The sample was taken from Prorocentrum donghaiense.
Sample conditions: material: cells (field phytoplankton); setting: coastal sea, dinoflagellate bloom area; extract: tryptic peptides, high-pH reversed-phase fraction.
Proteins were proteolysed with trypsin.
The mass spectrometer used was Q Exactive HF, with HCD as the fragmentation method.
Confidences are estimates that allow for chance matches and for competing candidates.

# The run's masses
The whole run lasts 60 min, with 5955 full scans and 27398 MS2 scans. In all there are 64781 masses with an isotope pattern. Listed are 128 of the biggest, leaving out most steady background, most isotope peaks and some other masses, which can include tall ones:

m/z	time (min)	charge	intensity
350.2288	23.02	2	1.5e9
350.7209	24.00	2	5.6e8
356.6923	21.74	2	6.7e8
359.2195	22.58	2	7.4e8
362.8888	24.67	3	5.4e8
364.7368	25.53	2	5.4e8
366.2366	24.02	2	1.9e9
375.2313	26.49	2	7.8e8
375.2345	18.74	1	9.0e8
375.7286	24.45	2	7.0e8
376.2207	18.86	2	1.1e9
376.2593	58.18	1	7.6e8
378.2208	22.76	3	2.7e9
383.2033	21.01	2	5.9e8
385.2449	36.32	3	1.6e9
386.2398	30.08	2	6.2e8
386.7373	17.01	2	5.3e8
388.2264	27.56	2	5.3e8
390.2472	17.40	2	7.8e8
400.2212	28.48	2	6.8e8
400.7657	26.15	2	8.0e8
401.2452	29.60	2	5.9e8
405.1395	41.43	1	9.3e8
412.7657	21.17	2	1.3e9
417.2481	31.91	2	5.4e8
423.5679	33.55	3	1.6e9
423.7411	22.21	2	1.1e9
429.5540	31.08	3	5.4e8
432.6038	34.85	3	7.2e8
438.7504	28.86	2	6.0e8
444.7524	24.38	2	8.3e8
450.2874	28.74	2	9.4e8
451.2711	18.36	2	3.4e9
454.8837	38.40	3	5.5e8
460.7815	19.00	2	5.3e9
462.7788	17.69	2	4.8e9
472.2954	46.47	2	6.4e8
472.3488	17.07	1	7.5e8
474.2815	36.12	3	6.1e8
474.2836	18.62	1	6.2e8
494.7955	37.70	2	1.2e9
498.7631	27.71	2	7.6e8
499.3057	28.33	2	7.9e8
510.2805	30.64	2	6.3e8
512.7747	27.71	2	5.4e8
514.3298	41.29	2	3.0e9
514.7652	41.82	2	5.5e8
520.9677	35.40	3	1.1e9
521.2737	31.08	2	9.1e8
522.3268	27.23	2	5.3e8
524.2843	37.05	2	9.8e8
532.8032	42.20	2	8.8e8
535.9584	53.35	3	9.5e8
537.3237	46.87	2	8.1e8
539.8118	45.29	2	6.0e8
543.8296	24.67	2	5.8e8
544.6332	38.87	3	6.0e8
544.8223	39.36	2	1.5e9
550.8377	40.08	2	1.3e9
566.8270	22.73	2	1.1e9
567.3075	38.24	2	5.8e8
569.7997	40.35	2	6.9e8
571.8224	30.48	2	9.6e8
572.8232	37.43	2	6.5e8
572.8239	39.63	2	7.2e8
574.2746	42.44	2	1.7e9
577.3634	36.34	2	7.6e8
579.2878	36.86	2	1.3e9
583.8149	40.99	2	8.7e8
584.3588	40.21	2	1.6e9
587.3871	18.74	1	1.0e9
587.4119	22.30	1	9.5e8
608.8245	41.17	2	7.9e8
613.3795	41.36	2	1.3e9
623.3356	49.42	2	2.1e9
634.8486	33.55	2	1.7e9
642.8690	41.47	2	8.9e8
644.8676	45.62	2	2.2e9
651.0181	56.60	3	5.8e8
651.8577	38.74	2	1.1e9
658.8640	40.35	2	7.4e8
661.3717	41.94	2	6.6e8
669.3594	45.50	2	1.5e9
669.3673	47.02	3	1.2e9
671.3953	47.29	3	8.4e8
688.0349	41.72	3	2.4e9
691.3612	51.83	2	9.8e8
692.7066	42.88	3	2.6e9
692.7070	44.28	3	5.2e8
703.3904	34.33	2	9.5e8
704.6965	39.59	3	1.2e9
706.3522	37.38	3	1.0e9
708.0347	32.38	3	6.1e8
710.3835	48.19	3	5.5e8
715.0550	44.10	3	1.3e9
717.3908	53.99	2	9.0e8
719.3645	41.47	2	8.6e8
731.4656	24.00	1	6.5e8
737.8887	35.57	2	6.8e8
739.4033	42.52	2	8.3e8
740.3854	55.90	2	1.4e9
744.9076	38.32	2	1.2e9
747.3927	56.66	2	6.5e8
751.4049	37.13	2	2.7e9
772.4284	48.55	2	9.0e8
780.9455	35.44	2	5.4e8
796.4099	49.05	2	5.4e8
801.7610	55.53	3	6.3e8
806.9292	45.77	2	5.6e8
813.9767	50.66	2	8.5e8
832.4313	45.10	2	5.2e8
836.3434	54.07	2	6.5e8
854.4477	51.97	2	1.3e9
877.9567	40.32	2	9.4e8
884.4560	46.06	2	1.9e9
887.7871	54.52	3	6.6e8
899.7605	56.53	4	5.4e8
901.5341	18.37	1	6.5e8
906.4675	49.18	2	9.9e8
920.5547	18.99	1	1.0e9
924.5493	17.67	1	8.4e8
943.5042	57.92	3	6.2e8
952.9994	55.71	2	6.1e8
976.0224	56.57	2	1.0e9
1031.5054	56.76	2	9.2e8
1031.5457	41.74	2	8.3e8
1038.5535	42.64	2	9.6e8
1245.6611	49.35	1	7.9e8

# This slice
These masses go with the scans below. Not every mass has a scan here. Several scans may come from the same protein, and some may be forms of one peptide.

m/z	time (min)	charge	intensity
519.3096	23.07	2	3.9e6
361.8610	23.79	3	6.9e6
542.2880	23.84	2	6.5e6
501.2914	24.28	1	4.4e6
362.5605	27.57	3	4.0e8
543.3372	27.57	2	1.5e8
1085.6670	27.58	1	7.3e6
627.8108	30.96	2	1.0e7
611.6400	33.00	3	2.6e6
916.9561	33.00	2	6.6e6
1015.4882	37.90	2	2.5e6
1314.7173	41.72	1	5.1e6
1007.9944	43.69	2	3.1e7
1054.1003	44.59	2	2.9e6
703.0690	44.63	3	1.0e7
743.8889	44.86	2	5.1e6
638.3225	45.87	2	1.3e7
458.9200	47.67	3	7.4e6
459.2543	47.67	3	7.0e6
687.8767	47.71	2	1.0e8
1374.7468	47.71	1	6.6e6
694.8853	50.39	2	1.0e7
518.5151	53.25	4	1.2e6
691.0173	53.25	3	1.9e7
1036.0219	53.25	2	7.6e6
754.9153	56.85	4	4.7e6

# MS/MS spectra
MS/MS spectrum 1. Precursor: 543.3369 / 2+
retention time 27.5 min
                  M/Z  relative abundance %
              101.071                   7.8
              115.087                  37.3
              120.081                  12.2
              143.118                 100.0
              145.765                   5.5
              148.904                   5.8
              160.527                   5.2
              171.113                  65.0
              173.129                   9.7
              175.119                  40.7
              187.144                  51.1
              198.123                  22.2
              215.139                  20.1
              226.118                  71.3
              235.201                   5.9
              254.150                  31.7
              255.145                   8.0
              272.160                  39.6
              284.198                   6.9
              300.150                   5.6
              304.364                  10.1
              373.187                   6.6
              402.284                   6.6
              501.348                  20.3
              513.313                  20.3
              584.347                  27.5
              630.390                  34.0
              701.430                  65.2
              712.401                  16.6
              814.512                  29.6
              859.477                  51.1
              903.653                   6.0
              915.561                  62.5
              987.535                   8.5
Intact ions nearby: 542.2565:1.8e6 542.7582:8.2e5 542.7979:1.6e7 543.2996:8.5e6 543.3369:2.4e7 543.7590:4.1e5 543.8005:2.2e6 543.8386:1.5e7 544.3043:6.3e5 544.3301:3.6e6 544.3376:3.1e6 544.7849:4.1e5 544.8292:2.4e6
First choice: AVTLAEVVKR - 99%
Protein: DNA/RNA-binding protein Alba-like domain-containing protein (PCOR1329_LOCUS14942, A0ABN9QU43, Prorocentrum cordatum)
Interpreted peaks:
a2	143.118
b2	171.113
y1	175.119
internal TL-CO	187.144
internal TL	215.139
b3-H2O	254.150
b3	272.160
y3	402.284
y4	501.348
y5	630.390
y6	701.430
y7	814.512
y8	915.561

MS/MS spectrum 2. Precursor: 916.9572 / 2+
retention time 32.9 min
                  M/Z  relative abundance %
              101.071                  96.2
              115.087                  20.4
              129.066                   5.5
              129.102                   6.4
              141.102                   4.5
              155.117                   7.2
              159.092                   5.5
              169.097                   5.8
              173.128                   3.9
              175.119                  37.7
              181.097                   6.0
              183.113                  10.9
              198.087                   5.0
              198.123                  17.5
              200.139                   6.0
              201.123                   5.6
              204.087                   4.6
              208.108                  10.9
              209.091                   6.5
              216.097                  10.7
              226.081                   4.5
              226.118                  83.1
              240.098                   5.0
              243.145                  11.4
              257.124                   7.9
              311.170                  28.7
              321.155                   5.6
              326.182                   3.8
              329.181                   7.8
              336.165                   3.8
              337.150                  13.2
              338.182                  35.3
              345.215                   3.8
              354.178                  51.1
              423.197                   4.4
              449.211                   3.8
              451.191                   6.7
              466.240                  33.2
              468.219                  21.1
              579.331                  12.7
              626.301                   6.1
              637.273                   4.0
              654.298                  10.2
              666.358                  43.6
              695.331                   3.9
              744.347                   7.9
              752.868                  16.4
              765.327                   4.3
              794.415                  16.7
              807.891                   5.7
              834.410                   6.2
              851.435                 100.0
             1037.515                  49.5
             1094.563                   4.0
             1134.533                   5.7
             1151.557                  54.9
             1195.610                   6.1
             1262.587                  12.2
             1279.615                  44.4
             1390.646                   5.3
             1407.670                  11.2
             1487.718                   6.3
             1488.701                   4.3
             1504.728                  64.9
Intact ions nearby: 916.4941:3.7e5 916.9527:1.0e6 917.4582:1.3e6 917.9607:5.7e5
First choice: ISQPQQNWGQSLQYR - 99%
Protein: NADP-dependent oxidoreductase domain-containing protein (PCOR1329_LOCUS39893, A0ABN9TK53, Prorocentrum cordatum)
Interpreted peaks:
Imm-Q	101.071
Imm-W	159.092
a2	173.128
y1	175.119
b2-H2O	183.113
internal SQ-H2O	198.087
internal QP-CO	198.123
b2	201.123
internal SQ	216.097
internal QP	226.118
internal QQ	257.124
b3-H2O	311.170
y2-NH3	321.155
b3	329.181
y2	338.182
internal QPQ	354.178
y3-NH3	449.211
y3	466.240
internal PQQN	468.219
internal PQQNW	654.298
y5	666.358
y11-H2O++	695.331
y12-NH3++	744.347
y12++	752.868
y6	794.415
y13-H2O++	807.891
y7-NH3	834.410
y7	851.435
y8	1037.515
y9-NH3	1134.533
y9	1151.557
y10-NH3	1262.587
y10	1279.615
y11-NH3	1390.646
y11	1407.670
y12	1504.728

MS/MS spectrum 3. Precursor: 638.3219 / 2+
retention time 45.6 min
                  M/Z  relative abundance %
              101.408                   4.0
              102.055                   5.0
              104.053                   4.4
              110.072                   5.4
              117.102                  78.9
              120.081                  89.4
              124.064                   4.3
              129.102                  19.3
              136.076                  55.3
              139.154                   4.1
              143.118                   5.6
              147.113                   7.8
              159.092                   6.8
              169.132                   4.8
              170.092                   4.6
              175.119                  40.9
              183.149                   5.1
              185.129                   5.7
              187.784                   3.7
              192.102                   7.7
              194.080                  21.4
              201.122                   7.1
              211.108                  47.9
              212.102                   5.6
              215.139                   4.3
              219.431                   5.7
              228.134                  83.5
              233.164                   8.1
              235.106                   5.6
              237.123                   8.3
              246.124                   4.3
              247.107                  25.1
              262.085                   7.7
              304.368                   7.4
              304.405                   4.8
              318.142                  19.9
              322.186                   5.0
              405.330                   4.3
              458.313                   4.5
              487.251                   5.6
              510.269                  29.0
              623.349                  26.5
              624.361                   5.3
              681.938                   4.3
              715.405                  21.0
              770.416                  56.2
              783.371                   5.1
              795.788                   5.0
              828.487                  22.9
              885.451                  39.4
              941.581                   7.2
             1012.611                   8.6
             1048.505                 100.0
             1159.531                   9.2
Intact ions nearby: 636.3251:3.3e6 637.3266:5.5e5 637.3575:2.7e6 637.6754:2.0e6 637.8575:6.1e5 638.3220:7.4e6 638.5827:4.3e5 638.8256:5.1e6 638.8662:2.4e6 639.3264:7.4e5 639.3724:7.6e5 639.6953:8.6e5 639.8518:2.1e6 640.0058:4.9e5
First choice: VQYDFLSTFR - 99%
Protein: Uncharacterized protein (PCOR1329_LOCUS83699, A0ABN9YEN6, Prorocentrum cordatum)
Interpreted peaks:
Imm-F	120.081
Imm-Y	136.076
y1	175.119
internal LS	201.122
b2-NH3	211.108
b2	228.134
y2	322.186
y4	510.269
y5	623.349
y6	770.416
y7	885.451
y8	1048.505
y9-NH3	1159.531

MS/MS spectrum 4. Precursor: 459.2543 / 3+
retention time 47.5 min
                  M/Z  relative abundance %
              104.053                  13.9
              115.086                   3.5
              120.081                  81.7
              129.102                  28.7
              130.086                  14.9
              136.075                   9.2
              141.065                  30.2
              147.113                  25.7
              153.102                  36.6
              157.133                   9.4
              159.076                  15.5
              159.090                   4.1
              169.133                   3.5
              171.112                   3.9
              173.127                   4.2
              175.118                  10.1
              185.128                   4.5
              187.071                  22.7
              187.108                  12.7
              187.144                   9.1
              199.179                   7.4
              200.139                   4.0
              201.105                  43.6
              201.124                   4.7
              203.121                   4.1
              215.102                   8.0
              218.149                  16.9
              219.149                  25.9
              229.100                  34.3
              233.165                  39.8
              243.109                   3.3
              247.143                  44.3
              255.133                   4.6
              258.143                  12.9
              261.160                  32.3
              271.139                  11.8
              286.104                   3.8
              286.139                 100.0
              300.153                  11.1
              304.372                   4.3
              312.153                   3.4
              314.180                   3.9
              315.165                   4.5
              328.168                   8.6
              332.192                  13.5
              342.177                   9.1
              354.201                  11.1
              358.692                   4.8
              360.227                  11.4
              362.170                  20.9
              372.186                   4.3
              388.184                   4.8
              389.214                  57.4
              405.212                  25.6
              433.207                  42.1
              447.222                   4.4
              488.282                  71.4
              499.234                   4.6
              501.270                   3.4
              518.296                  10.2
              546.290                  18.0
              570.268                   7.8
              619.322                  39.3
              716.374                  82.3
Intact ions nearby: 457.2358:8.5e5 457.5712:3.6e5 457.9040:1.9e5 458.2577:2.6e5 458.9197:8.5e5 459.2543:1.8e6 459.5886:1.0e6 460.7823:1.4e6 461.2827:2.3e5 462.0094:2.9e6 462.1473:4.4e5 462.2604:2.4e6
First choice: ADVFIIPMVGNAK at M+1 - 99%
Protein: HpcH/HpaI aldolase/citrate lyase domain-containing protein (PCOR1329_LOCUS28404, A0ABN9SBY0, Prorocentrum cordatum)
Interpreted peaks:
Imm-M	104.053
Imm-F	120.081
y1-H2O	129.102
y1-NH3	130.086
y1	147.113
a2	159.076
b2	187.071
internal DV-CO	187.108
y2-H2O	200.139
internal PM-CO	201.105
y2-NH3	201.124
internal DV	215.102
y2	218.149
internal VF-CO	219.149
internal PM	229.100
internal FI-CO	233.165
internal GNA	243.109
internal VF	247.143
a3	258.143
internal FI	261.160
internal VGN	271.139
b3	286.139
y3-H2O	314.180
y3-NH3	315.165
internal PMV	328.168
y3	332.192
internal VGNA	342.177
y7++	358.692
internal VFI	360.227
internal DVF	362.170
y4-NH3	372.186
y4	389.214
a4	405.212
b4	433.207
y5	488.282
internal PMVGN	499.234
a5	518.296
b5	546.290
internal PMVGNA	570.268
y6	619.322
y7	716.374

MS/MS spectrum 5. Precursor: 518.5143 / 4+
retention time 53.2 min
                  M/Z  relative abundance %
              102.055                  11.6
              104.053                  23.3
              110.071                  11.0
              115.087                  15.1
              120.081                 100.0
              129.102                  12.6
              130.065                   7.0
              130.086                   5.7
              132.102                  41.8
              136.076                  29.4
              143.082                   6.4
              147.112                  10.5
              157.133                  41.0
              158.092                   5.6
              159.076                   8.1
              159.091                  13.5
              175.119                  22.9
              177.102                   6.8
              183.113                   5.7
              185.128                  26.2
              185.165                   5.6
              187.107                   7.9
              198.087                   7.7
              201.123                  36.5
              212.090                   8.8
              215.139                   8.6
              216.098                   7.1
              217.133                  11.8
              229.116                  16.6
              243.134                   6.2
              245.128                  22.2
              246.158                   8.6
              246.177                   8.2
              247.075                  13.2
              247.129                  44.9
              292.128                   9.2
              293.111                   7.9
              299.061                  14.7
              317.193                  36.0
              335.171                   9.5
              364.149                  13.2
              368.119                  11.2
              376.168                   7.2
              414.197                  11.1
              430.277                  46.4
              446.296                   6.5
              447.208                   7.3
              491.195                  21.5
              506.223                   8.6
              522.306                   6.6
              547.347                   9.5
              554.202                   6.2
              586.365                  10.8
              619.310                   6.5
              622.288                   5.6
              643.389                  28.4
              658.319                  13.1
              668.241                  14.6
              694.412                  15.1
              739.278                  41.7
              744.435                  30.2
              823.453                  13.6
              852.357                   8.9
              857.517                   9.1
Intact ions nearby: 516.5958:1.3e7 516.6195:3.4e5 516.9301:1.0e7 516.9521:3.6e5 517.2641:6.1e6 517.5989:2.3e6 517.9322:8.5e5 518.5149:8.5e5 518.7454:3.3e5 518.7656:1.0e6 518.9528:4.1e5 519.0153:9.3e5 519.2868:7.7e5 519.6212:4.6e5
First choice: DDHWNAIASGFLTGGVLAAR - 99%
Protein: Mitochondrial import inner membrane translocase subunit TIM22 (PCOR1329_LOCUS70726, A0ABN9WXY7, Prorocentrum cordatum)
Interpreted peaks:
Imm-H	110.071
Imm-F	120.081
y1-NH3	158.092
Imm-W	159.091
y1	175.119
internal ASG-H2O	198.087
internal ASG	216.098
y2	246.158
internal SGF	292.128
y3	317.193
b3	368.119
y4	430.277
y11-H2O++	522.306
b4	554.202
y6	586.365
y7	643.389
b5	668.241
b6	739.278
y8	744.435
b7	852.357
y9	857.517

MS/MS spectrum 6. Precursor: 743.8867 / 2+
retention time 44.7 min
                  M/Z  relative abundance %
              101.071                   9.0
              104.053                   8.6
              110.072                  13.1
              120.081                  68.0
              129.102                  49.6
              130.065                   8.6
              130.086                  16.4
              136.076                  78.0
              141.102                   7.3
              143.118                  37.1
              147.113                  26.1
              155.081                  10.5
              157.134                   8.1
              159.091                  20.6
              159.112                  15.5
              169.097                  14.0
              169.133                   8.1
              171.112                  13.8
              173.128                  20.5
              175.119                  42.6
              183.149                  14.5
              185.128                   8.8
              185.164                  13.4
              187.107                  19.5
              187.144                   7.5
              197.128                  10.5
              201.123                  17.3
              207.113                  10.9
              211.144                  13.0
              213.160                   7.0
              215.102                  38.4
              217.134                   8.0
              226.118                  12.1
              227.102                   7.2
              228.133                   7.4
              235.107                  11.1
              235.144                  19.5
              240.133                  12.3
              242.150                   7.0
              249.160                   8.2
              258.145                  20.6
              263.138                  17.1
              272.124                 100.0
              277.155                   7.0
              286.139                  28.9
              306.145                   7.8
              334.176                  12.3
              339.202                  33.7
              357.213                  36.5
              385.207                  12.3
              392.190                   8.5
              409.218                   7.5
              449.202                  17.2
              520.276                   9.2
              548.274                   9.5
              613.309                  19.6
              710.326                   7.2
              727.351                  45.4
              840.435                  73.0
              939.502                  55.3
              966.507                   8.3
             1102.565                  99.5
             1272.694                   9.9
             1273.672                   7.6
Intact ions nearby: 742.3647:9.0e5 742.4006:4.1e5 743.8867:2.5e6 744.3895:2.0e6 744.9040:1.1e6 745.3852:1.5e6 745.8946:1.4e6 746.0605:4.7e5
First choice: VDGIYVINGFYAR - 99%
Protein: Uncharacterized protein (PCOR1329_LOCUS17962, A0ABN9R668, Prorocentrum cordatum)
Interpreted peaks:
Imm-F	120.081
Imm-Y	136.076
internal GI-CO	143.118
internal GI	171.112
y1	175.119
internal VI-CO	185.164
a2	187.107
internal YA-CO	207.113
internal VI	213.160
b2	215.102
internal IN	228.133
internal YA	235.107
internal YV-CO	235.144
internal IY-CO	249.160
internal YV	263.138
b3	272.124
internal IY	277.155
internal DGI	286.139
internal GIY	334.176
a4	357.213
b4	385.207
y3-NH3	392.190
y3	409.218
internal DGIY	449.202
a5	520.276
b5	548.274
y5	613.309
y6-NH3	710.326
y6	727.351
y7	840.435
y8	939.502
y9	1102.565

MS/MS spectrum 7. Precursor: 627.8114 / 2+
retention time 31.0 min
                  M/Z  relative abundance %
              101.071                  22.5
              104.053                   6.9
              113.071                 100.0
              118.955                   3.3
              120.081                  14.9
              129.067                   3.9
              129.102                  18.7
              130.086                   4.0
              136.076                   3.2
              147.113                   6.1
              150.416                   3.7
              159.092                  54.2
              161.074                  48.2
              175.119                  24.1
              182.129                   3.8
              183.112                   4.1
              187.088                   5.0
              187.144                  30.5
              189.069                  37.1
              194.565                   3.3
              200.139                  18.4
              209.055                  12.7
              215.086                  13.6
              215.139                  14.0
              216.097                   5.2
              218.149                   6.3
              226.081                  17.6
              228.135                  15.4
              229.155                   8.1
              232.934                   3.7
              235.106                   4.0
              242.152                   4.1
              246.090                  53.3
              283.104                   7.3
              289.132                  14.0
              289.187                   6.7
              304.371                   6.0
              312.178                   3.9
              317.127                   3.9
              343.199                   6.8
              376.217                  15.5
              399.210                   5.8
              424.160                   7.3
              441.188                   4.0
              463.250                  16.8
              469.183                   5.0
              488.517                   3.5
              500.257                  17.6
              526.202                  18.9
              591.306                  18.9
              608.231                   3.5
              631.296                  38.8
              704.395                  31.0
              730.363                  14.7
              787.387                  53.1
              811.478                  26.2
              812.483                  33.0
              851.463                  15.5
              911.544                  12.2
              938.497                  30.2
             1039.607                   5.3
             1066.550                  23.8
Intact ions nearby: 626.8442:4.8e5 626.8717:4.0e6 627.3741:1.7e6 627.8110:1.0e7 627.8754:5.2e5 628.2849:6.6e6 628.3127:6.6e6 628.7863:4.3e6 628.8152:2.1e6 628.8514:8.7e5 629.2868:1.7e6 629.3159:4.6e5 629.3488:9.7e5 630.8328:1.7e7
First choice: GMGASFLQSSAAK - 75%
Interpreted peaks:
Imm-Q	101.071
Imm-M	104.053
Imm-F	120.081
y1-H2O	129.102
y1-NH3	130.086
y1	147.113
a2	161.074
b2	189.069
y2-H2O	200.139
internal GAS	216.097
y2	218.149
b3	246.090
a4	289.132
y3	289.187
b4	317.127
y4	376.217
y5	463.250
y6	591.306
y7	704.395
y8	851.463
y9	938.497
y11	1066.550

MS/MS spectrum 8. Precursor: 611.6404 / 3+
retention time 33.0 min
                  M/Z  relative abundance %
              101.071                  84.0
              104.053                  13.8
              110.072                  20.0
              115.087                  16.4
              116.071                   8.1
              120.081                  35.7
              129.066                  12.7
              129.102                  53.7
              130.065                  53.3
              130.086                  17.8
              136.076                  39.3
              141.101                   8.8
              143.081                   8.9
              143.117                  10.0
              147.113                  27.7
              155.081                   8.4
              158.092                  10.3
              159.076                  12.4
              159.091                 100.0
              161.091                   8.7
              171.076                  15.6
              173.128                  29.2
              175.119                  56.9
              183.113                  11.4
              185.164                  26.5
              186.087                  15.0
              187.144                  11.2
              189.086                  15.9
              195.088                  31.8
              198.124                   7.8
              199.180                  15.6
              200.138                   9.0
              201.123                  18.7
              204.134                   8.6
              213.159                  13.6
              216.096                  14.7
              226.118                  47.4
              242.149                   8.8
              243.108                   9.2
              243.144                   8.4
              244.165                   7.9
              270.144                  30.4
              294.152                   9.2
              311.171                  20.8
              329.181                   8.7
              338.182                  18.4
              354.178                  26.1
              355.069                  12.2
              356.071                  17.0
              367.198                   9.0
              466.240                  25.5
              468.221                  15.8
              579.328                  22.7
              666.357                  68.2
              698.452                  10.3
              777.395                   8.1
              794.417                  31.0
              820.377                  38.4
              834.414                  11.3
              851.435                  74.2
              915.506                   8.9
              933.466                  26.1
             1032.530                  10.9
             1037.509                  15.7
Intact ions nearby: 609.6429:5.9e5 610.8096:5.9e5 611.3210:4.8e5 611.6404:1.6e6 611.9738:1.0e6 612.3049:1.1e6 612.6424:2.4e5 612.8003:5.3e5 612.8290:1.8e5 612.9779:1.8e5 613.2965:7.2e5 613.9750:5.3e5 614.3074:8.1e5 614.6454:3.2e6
Same neutral mass as scan 2, at another charge and at about the same time. Shared peaks include scan 2's b3, y1, y2, y3, y5, y6, y7 and y8.
First choice: ISQPQQNWGQSLQYR - 99%
Protein: NADP-dependent oxidoreductase domain-containing protein (PCOR1329_LOCUS39893, A0ABN9TK53, Prorocentrum cordatum)
Interpreted peaks:
Imm-Q	101.071
Imm-Y	136.076
y1-NH3	158.092
Imm-W	159.091
a2	173.128
y1	175.119
b2-H2O	183.113
b2	201.123
b3-H2O	311.171
b3	329.181
y2	338.182
internal QPQ	354.178
y3	466.240
internal PQQN	468.221
y4	579.328
y5	666.357
y6-NH3	777.395
y6	794.417
y7-NH3	834.414
y7	851.435
y8	1037.509

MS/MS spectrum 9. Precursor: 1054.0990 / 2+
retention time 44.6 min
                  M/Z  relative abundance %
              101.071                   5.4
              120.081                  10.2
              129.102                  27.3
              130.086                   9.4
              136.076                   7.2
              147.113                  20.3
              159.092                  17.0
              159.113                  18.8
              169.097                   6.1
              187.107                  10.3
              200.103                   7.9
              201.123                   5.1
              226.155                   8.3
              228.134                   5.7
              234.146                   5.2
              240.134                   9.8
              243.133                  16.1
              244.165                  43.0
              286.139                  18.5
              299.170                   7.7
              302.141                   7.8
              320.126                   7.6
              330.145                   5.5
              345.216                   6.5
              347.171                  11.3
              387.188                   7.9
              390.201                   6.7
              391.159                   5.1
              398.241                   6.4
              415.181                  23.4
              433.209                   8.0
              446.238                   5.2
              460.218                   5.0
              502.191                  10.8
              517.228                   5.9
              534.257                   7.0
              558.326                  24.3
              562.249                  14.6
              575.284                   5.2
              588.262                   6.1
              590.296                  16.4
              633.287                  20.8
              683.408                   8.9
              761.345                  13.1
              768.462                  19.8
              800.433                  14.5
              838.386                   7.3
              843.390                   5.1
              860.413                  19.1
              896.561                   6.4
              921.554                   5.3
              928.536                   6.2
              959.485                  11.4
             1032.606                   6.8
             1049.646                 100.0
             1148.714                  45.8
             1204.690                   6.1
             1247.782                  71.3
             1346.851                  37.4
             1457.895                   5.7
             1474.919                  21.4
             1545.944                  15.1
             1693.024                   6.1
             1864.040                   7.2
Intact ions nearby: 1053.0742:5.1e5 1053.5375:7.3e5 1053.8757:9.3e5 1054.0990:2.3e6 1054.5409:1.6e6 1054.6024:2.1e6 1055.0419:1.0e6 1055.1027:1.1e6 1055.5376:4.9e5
First choice: GDIEFAQVVVPLRPGLATPK - 99%
Protein: Uncharacterized protein (PCOR1329_LOCUS83699, A0ABN9YEN6, Prorocentrum cordatum)
Interpreted peaks:
Imm-Q	101.071
Imm-F	120.081
y1-H2O	129.102
y1-NH3	130.086
y1	147.113
internal AQ	200.103
y2-H2O	226.155
internal QV	228.134
internal IE	243.133
y2	244.165
b3	286.139
internal AQV	299.170
y3	345.216
internal FAQ	347.171
a4	387.188
internal IEF	390.201
y4-H2O	398.241
b4	415.181
internal FAQV	446.238
a5	534.257
b5	562.249
b6	633.287
y7	683.408
b7	761.345
b8-NH3	843.390
b8	860.413
b9	959.485
y10	1049.646
y11	1148.714
y12	1247.782
y13	1346.851
y14-NH3	1457.895
y14	1474.919
y15	1545.944
y16	1693.024
b18	1864.040

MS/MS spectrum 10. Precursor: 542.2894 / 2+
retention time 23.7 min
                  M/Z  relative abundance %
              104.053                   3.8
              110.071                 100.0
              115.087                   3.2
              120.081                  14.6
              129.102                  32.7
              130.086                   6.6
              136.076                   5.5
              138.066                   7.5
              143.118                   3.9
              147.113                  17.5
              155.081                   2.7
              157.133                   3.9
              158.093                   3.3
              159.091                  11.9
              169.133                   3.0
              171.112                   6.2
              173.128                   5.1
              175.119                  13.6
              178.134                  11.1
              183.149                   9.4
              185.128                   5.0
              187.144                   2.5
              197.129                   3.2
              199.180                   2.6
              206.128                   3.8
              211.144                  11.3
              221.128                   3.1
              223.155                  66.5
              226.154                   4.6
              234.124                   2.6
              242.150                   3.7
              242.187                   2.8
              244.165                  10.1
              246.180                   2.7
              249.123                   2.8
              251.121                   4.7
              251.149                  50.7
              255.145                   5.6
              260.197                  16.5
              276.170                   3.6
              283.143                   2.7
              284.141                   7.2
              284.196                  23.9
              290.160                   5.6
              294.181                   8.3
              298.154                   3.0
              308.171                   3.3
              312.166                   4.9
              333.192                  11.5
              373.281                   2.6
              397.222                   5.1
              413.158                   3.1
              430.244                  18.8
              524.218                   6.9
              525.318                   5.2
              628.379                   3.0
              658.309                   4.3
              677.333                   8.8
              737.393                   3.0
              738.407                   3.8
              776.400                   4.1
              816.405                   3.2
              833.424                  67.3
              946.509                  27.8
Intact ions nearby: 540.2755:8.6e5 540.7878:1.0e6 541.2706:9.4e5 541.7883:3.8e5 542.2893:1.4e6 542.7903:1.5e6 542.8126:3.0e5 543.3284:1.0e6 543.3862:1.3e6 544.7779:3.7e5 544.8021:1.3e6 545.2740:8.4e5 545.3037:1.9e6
First choice: HLGVSNFGPR - 99%
Protein: NADP-dependent oxidoreductase domain-containing protein (PCOR1329_LOCUS23644, A0ABN9RTQ4, Prorocentrum cordatum)
Interpreted peaks:
Imm-H	110.071
Imm-F	120.081
internal LG-CO	143.118
internal GP	155.081
y1-NH3	158.093
internal LG	171.112
y1	175.119
a2	223.155
b2	251.149
y2-NH3	255.145
b3-H2O	290.160
b3	308.171
y3-NH3	312.166
y6	677.333
y7	776.400
y8-NH3	816.405
y8	833.424
y9	946.509

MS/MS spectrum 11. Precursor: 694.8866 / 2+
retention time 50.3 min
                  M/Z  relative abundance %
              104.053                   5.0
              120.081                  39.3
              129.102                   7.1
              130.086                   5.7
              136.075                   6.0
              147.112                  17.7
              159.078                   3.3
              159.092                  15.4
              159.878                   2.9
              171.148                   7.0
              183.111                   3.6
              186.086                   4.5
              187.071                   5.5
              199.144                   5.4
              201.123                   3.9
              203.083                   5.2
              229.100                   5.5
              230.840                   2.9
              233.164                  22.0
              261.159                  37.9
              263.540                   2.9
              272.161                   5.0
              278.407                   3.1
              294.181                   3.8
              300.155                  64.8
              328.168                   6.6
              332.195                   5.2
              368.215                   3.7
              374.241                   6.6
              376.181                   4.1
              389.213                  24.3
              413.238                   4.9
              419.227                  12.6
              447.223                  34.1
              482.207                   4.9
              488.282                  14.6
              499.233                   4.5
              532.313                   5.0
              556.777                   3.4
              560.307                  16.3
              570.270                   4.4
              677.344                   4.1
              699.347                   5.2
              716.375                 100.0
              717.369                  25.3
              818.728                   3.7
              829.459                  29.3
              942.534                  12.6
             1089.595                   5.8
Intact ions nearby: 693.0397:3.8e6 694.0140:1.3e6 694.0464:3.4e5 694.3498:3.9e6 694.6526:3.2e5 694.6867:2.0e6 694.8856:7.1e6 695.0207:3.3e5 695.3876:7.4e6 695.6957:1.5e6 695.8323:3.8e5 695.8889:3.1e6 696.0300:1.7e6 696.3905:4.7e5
First choice: no peptide assigned

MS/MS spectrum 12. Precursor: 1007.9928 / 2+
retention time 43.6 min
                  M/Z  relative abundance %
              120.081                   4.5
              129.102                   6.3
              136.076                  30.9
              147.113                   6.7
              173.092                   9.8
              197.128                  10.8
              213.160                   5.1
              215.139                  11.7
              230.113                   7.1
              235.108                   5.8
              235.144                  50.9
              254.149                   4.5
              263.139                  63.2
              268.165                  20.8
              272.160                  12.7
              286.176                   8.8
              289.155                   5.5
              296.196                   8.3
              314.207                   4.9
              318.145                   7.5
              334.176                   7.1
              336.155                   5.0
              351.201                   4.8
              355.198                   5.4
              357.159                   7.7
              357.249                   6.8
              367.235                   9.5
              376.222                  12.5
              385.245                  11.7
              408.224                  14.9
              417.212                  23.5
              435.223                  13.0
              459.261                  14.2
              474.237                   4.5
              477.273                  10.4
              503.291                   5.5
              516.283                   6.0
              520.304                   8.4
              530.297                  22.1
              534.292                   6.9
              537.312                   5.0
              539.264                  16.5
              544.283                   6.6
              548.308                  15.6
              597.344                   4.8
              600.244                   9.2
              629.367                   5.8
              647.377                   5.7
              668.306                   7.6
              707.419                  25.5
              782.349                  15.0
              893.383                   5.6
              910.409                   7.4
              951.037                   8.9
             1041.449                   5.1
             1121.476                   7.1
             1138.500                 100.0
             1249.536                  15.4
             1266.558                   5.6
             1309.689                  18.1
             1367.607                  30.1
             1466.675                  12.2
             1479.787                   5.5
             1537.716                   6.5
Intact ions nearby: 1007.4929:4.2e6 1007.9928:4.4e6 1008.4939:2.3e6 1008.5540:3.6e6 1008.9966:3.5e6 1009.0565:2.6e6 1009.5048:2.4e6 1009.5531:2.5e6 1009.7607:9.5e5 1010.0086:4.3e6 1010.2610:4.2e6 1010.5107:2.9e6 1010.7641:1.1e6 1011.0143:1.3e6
First choice: YVLTAVTQPMQNEMGGFK at M+1 - 99%
Protein: Translation initiation factor beta propellor-like domain-containing protein (PCOR1329_LOCUS63975, A0ABN9W7H0, Prorocentrum cordatum)
Interpreted peaks:
Imm-F	120.081
y1-H2O	129.102
Imm-Y	136.076
y1	147.113
internal TA	173.092
internal LT-H2O	197.128
internal VL	213.160
internal LT	215.139
internal TQ	230.113
a2	235.144
internal TAV-H2O	254.149
b2	263.139
internal LTA-H2O	268.165
internal TAV	272.160
internal LTA	286.176
internal VLT-H2O	296.196
internal VLT	314.207
y3-NH3	334.176
y3	351.201
internal QPM	357.159
b3	376.222
internal VLTA	385.245
y4	408.224
b4-H2O	459.261
b4	477.273
b5-H2O	530.297
y5	539.264
b5	548.308
internal PMQNE	600.244
b6-H2O	629.367
b6	647.377
y6	668.306
y7	782.349
y8-NH3	893.383
y8	910.409
y9	1041.449
y10-NH3	1121.476
y10	1138.500
y11-NH3	1249.536
y11	1266.558
y12	1367.607
y13	1466.675
y14	1537.716

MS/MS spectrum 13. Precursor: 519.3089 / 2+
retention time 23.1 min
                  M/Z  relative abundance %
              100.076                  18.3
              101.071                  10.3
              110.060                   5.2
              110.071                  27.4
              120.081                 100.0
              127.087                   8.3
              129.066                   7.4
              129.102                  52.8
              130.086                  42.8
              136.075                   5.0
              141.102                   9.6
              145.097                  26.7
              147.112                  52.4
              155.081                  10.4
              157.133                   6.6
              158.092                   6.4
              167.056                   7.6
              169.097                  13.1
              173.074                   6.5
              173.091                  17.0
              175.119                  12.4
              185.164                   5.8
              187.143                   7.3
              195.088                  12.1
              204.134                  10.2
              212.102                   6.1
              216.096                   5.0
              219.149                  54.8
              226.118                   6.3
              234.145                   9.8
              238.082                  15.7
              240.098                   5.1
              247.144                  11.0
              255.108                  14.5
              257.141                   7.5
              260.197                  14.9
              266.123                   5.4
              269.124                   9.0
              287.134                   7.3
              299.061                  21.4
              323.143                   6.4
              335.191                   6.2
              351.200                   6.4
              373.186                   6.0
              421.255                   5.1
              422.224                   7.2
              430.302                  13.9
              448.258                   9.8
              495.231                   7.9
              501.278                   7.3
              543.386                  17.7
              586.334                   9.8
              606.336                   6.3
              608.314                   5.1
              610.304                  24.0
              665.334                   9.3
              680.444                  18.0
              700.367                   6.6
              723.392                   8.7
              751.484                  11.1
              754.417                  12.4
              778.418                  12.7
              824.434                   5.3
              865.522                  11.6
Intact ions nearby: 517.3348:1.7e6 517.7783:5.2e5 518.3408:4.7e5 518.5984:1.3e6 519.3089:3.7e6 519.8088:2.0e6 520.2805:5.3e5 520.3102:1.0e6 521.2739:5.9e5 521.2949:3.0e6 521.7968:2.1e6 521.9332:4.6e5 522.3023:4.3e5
First choice: ATNAHLGLLK - 99%
Protein: OBG-type G domain-containing protein (PCOR1329_LOCUS37257, A0ABN9TAK9, Prorocentrum cordatum)
Interpreted peaks:
Imm-H	110.071
y1-H2O	129.102
y1-NH3	130.086
a2	145.097
y1	147.112
b2-H2O	155.081
b2	173.091
y2	260.197
b3-H2O	269.124
b3	287.134
internal NAH	323.143
internal HLGL	421.255
y4	430.302
b5	495.231
y5	543.386
b6	608.314
b7	665.334
y6	680.444
y7	751.484
b8	778.418
y8	865.522

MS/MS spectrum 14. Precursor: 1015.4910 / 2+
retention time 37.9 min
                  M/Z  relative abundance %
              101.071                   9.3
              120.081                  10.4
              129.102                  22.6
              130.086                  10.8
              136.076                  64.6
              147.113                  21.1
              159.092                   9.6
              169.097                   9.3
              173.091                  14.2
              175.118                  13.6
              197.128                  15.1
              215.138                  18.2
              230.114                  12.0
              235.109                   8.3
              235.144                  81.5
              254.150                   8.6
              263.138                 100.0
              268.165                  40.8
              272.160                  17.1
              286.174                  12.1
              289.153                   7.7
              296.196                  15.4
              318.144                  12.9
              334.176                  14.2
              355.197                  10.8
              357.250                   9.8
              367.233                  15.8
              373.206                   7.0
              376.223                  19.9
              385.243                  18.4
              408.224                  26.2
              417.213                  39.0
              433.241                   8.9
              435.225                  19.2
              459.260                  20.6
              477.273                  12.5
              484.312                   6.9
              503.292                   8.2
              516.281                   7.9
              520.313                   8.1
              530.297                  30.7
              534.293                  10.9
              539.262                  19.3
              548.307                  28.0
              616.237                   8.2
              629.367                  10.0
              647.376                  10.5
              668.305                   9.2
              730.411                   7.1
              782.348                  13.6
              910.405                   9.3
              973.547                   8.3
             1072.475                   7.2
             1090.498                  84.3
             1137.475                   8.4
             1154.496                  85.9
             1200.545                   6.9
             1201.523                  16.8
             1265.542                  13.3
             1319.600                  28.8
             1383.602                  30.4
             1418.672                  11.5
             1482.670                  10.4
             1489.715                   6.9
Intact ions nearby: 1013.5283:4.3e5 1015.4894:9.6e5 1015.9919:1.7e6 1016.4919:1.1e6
First choice: YVLTAVTQPM(+15.99)QNEMGGFK - 99%
Protein: Translation initiation factor beta propellor-like domain-containing protein (PCOR1329_LOCUS63975, A0ABN9W7H0, Prorocentrum cordatum)
Interpreted peaks:
Imm-Q	101.071
Imm-F	120.081
y1-H2O	129.102
y1-NH3	130.086
Imm-Y	136.076
y1	147.113
internal TA	173.091
internal LT-H2O	197.128
internal LT	215.138
internal TQ	230.114
a2	235.144
internal TAV-H2O	254.150
b2	263.138
internal LTA-H2O	268.165
internal TAV	272.160
internal LTA	286.174
y3-NH3	334.176
internal TAVT	373.206
b3	376.223
internal VLTA	385.243
y4	408.224
b4-H2O	459.260
b4	477.273
a5	520.313
b5-H2O	530.297
y5	539.262
b5	548.307
internal PM(+15.99)QNE	616.237
b6-H2O	629.367
b6	647.376
y6	668.305
b7-H2O	730.411
y7	782.348
y8	910.405
y10-CH4SO	1090.498
y10-NH3	1137.475
y10	1154.496
y12-CH4SO	1319.600
y12	1383.602
y13-CH4SO	1418.672
y13	1482.670
y14-CH4SO	1489.715

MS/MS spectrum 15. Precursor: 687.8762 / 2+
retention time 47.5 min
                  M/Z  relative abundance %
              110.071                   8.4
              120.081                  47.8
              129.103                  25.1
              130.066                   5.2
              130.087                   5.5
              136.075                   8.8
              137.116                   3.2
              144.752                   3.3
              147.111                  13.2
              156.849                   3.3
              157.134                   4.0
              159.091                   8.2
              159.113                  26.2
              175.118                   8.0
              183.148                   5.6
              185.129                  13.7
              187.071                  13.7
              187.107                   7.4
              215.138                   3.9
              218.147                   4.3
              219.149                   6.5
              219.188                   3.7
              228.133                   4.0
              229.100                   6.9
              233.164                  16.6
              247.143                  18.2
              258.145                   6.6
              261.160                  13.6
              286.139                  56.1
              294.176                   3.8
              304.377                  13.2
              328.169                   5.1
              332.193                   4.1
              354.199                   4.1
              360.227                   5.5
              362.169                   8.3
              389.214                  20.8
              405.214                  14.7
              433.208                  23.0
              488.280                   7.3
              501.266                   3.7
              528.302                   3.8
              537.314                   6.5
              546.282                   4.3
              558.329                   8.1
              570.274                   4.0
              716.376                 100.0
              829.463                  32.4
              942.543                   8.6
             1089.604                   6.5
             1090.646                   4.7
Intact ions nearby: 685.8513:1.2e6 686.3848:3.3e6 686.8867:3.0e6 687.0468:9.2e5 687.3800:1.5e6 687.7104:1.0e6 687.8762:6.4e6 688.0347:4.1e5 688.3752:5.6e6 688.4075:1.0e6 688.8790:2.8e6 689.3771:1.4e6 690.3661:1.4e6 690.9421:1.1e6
First choice: ADVFIIPMVGNAK - 99%
Protein: HpcH/HpaI aldolase/citrate lyase domain-containing protein (PCOR1329_LOCUS28404, A0ABN9SBY0, Prorocentrum cordatum)
Interpreted peaks:
Imm-F	120.081
y1-H2O	129.103
y1-NH3	130.087
y1	147.111
b2	187.071
y2	218.147
internal VF-CO	219.149
internal PM	229.100
internal FI-CO	233.164
internal VF	247.143
a3	258.145
internal FI	261.160
b3	286.139
internal PMV	328.169
y3	332.193
internal VFI	360.227
internal DVF	362.169
y4	389.214
a4	405.214
b4	433.208
y5	488.280
internal PMVGNA	570.274
y7	716.376
y8	829.463
y9	942.543
y10	1089.604

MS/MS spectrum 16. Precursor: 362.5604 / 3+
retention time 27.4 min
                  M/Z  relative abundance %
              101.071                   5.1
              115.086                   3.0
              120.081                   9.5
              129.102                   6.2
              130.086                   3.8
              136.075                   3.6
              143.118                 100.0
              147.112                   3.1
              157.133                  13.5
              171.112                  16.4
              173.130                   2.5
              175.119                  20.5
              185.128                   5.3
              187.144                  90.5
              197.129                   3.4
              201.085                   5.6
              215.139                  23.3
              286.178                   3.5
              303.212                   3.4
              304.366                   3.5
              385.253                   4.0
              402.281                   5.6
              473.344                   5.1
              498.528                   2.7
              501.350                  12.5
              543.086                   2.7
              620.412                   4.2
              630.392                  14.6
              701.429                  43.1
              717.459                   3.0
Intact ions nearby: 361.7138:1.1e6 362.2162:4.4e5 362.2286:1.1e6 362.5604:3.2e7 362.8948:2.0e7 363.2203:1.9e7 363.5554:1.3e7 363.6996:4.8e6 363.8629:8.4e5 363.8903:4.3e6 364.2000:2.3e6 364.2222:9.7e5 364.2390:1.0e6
Same neutral mass as scan 1, at another charge and at about the same time. Recurring here: scan 1's b2, y1, y3, y4, y5 and y6.
First choice: AVTLAEVVKR - 99%
Protein: DNA/RNA-binding protein Alba-like domain-containing protein (PCOR1329_LOCUS14942, A0ABN9QU43, Prorocentrum cordatum)
Interpreted peaks:
a2	143.118
internal LA-CO	157.133
b2	171.112
y1	175.119
internal LA	185.128
internal TL-CO	187.144
internal TL-H2O	197.129
internal AE	201.085
internal TL	215.139
y2	303.212
y3-NH3	385.253
y3	402.281
y4	501.350
y5	630.392
y6	701.429

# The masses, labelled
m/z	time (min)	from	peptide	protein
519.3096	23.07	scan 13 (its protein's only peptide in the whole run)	ATNAHLGLLK	OBG-type G domain-containing protein (A0ABN9TAK9) (rests on one peptide)
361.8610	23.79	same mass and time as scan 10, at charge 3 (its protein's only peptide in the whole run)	HLGVSNFGPR	NADP-dependent oxidoreductase domain-containing protein (A0ABN9RTQ4) (rests on one peptide)
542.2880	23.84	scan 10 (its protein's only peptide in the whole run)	HLGVSNFGPR	NADP-dependent oxidoreductase domain-containing protein (A0ABN9RTQ4) (rests on one peptide)
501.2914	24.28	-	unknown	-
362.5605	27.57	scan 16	AVTLAEVVKR	DNA/RNA-binding protein Alba-like domain-containing protein (A0ABN9QU43)
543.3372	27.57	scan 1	AVTLAEVVKR	DNA/RNA-binding protein Alba-like domain-containing protein (A0ABN9QU43)
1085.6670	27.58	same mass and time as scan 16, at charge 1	AVTLAEVVKR	DNA/RNA-binding protein Alba-like domain-containing protein (A0ABN9QU43)
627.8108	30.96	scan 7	GMGASFLQSSAAK (uncertain)	-
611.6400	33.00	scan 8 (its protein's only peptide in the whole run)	ISQPQQNWGQSLQYR	NADP-dependent oxidoreductase domain-containing protein (A0ABN9TK53) (rests on one peptide)
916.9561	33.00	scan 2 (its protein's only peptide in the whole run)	ISQPQQNWGQSLQYR	NADP-dependent oxidoreductase domain-containing protein (A0ABN9TK53) (rests on one peptide)
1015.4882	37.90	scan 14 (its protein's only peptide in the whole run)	YVLTAVTQPM(+15.99)QNEMGGFK	Translation initiation factor beta propellor-like domain-containing protein (A0ABN9W7H0) (rests on one peptide)
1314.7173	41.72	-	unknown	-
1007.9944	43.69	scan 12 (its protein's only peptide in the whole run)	YVLTAVTQPMQNEMGGFK at M+1	Translation initiation factor beta propellor-like domain-containing protein (A0ABN9W7H0) (rests on one peptide)
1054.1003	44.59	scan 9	GDIEFAQVVVPLRPGLATPK	Uncharacterized protein (A0ABN9YEN6)
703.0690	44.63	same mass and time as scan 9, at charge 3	GDIEFAQVVVPLRPGLATPK	Uncharacterized protein (A0ABN9YEN6)
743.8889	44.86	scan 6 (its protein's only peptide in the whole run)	VDGIYVINGFYAR	Uncharacterized protein (A0ABN9R668) (rests on one peptide)
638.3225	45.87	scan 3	VQYDFLSTFR	Uncharacterized protein (A0ABN9YEN6)
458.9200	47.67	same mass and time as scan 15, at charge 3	ADVFIIPMVGNAK	HpcH/HpaI aldolase/citrate lyase domain-containing protein (A0ABN9SBY0)
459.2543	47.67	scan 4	ADVFIIPMVGNAK at M+1	HpcH/HpaI aldolase/citrate lyase domain-containing protein (A0ABN9SBY0)
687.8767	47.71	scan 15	ADVFIIPMVGNAK	HpcH/HpaI aldolase/citrate lyase domain-containing protein (A0ABN9SBY0)
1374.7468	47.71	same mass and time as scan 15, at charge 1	ADVFIIPMVGNAK	HpcH/HpaI aldolase/citrate lyase domain-containing protein (A0ABN9SBY0)
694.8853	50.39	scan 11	unknown	-
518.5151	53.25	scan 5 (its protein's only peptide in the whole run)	DDHWNAIASGFLTGGVLAAR	Mitochondrial import inner membrane translocase subunit TIM22 (A0ABN9WXY7) (rests on one peptide)
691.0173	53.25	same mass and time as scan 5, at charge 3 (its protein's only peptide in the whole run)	DDHWNAIASGFLTGGVLAAR	Mitochondrial import inner membrane translocase subunit TIM22 (A0ABN9WXY7) (rests on one peptide)
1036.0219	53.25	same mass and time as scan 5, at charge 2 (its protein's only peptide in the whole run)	DDHWNAIASGFLTGGVLAAR	Mitochondrial import inner membrane translocase subunit TIM22 (A0ABN9WXY7) (rests on one peptide)
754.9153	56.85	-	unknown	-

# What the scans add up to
- Scans 3 and 9: 2 peptides of Uncharacterized protein (PCOR1329_LOCUS83699, A0ABN9YEN6, Prorocentrum cordatum). These scans cover residues 235-264 of its 310 residues.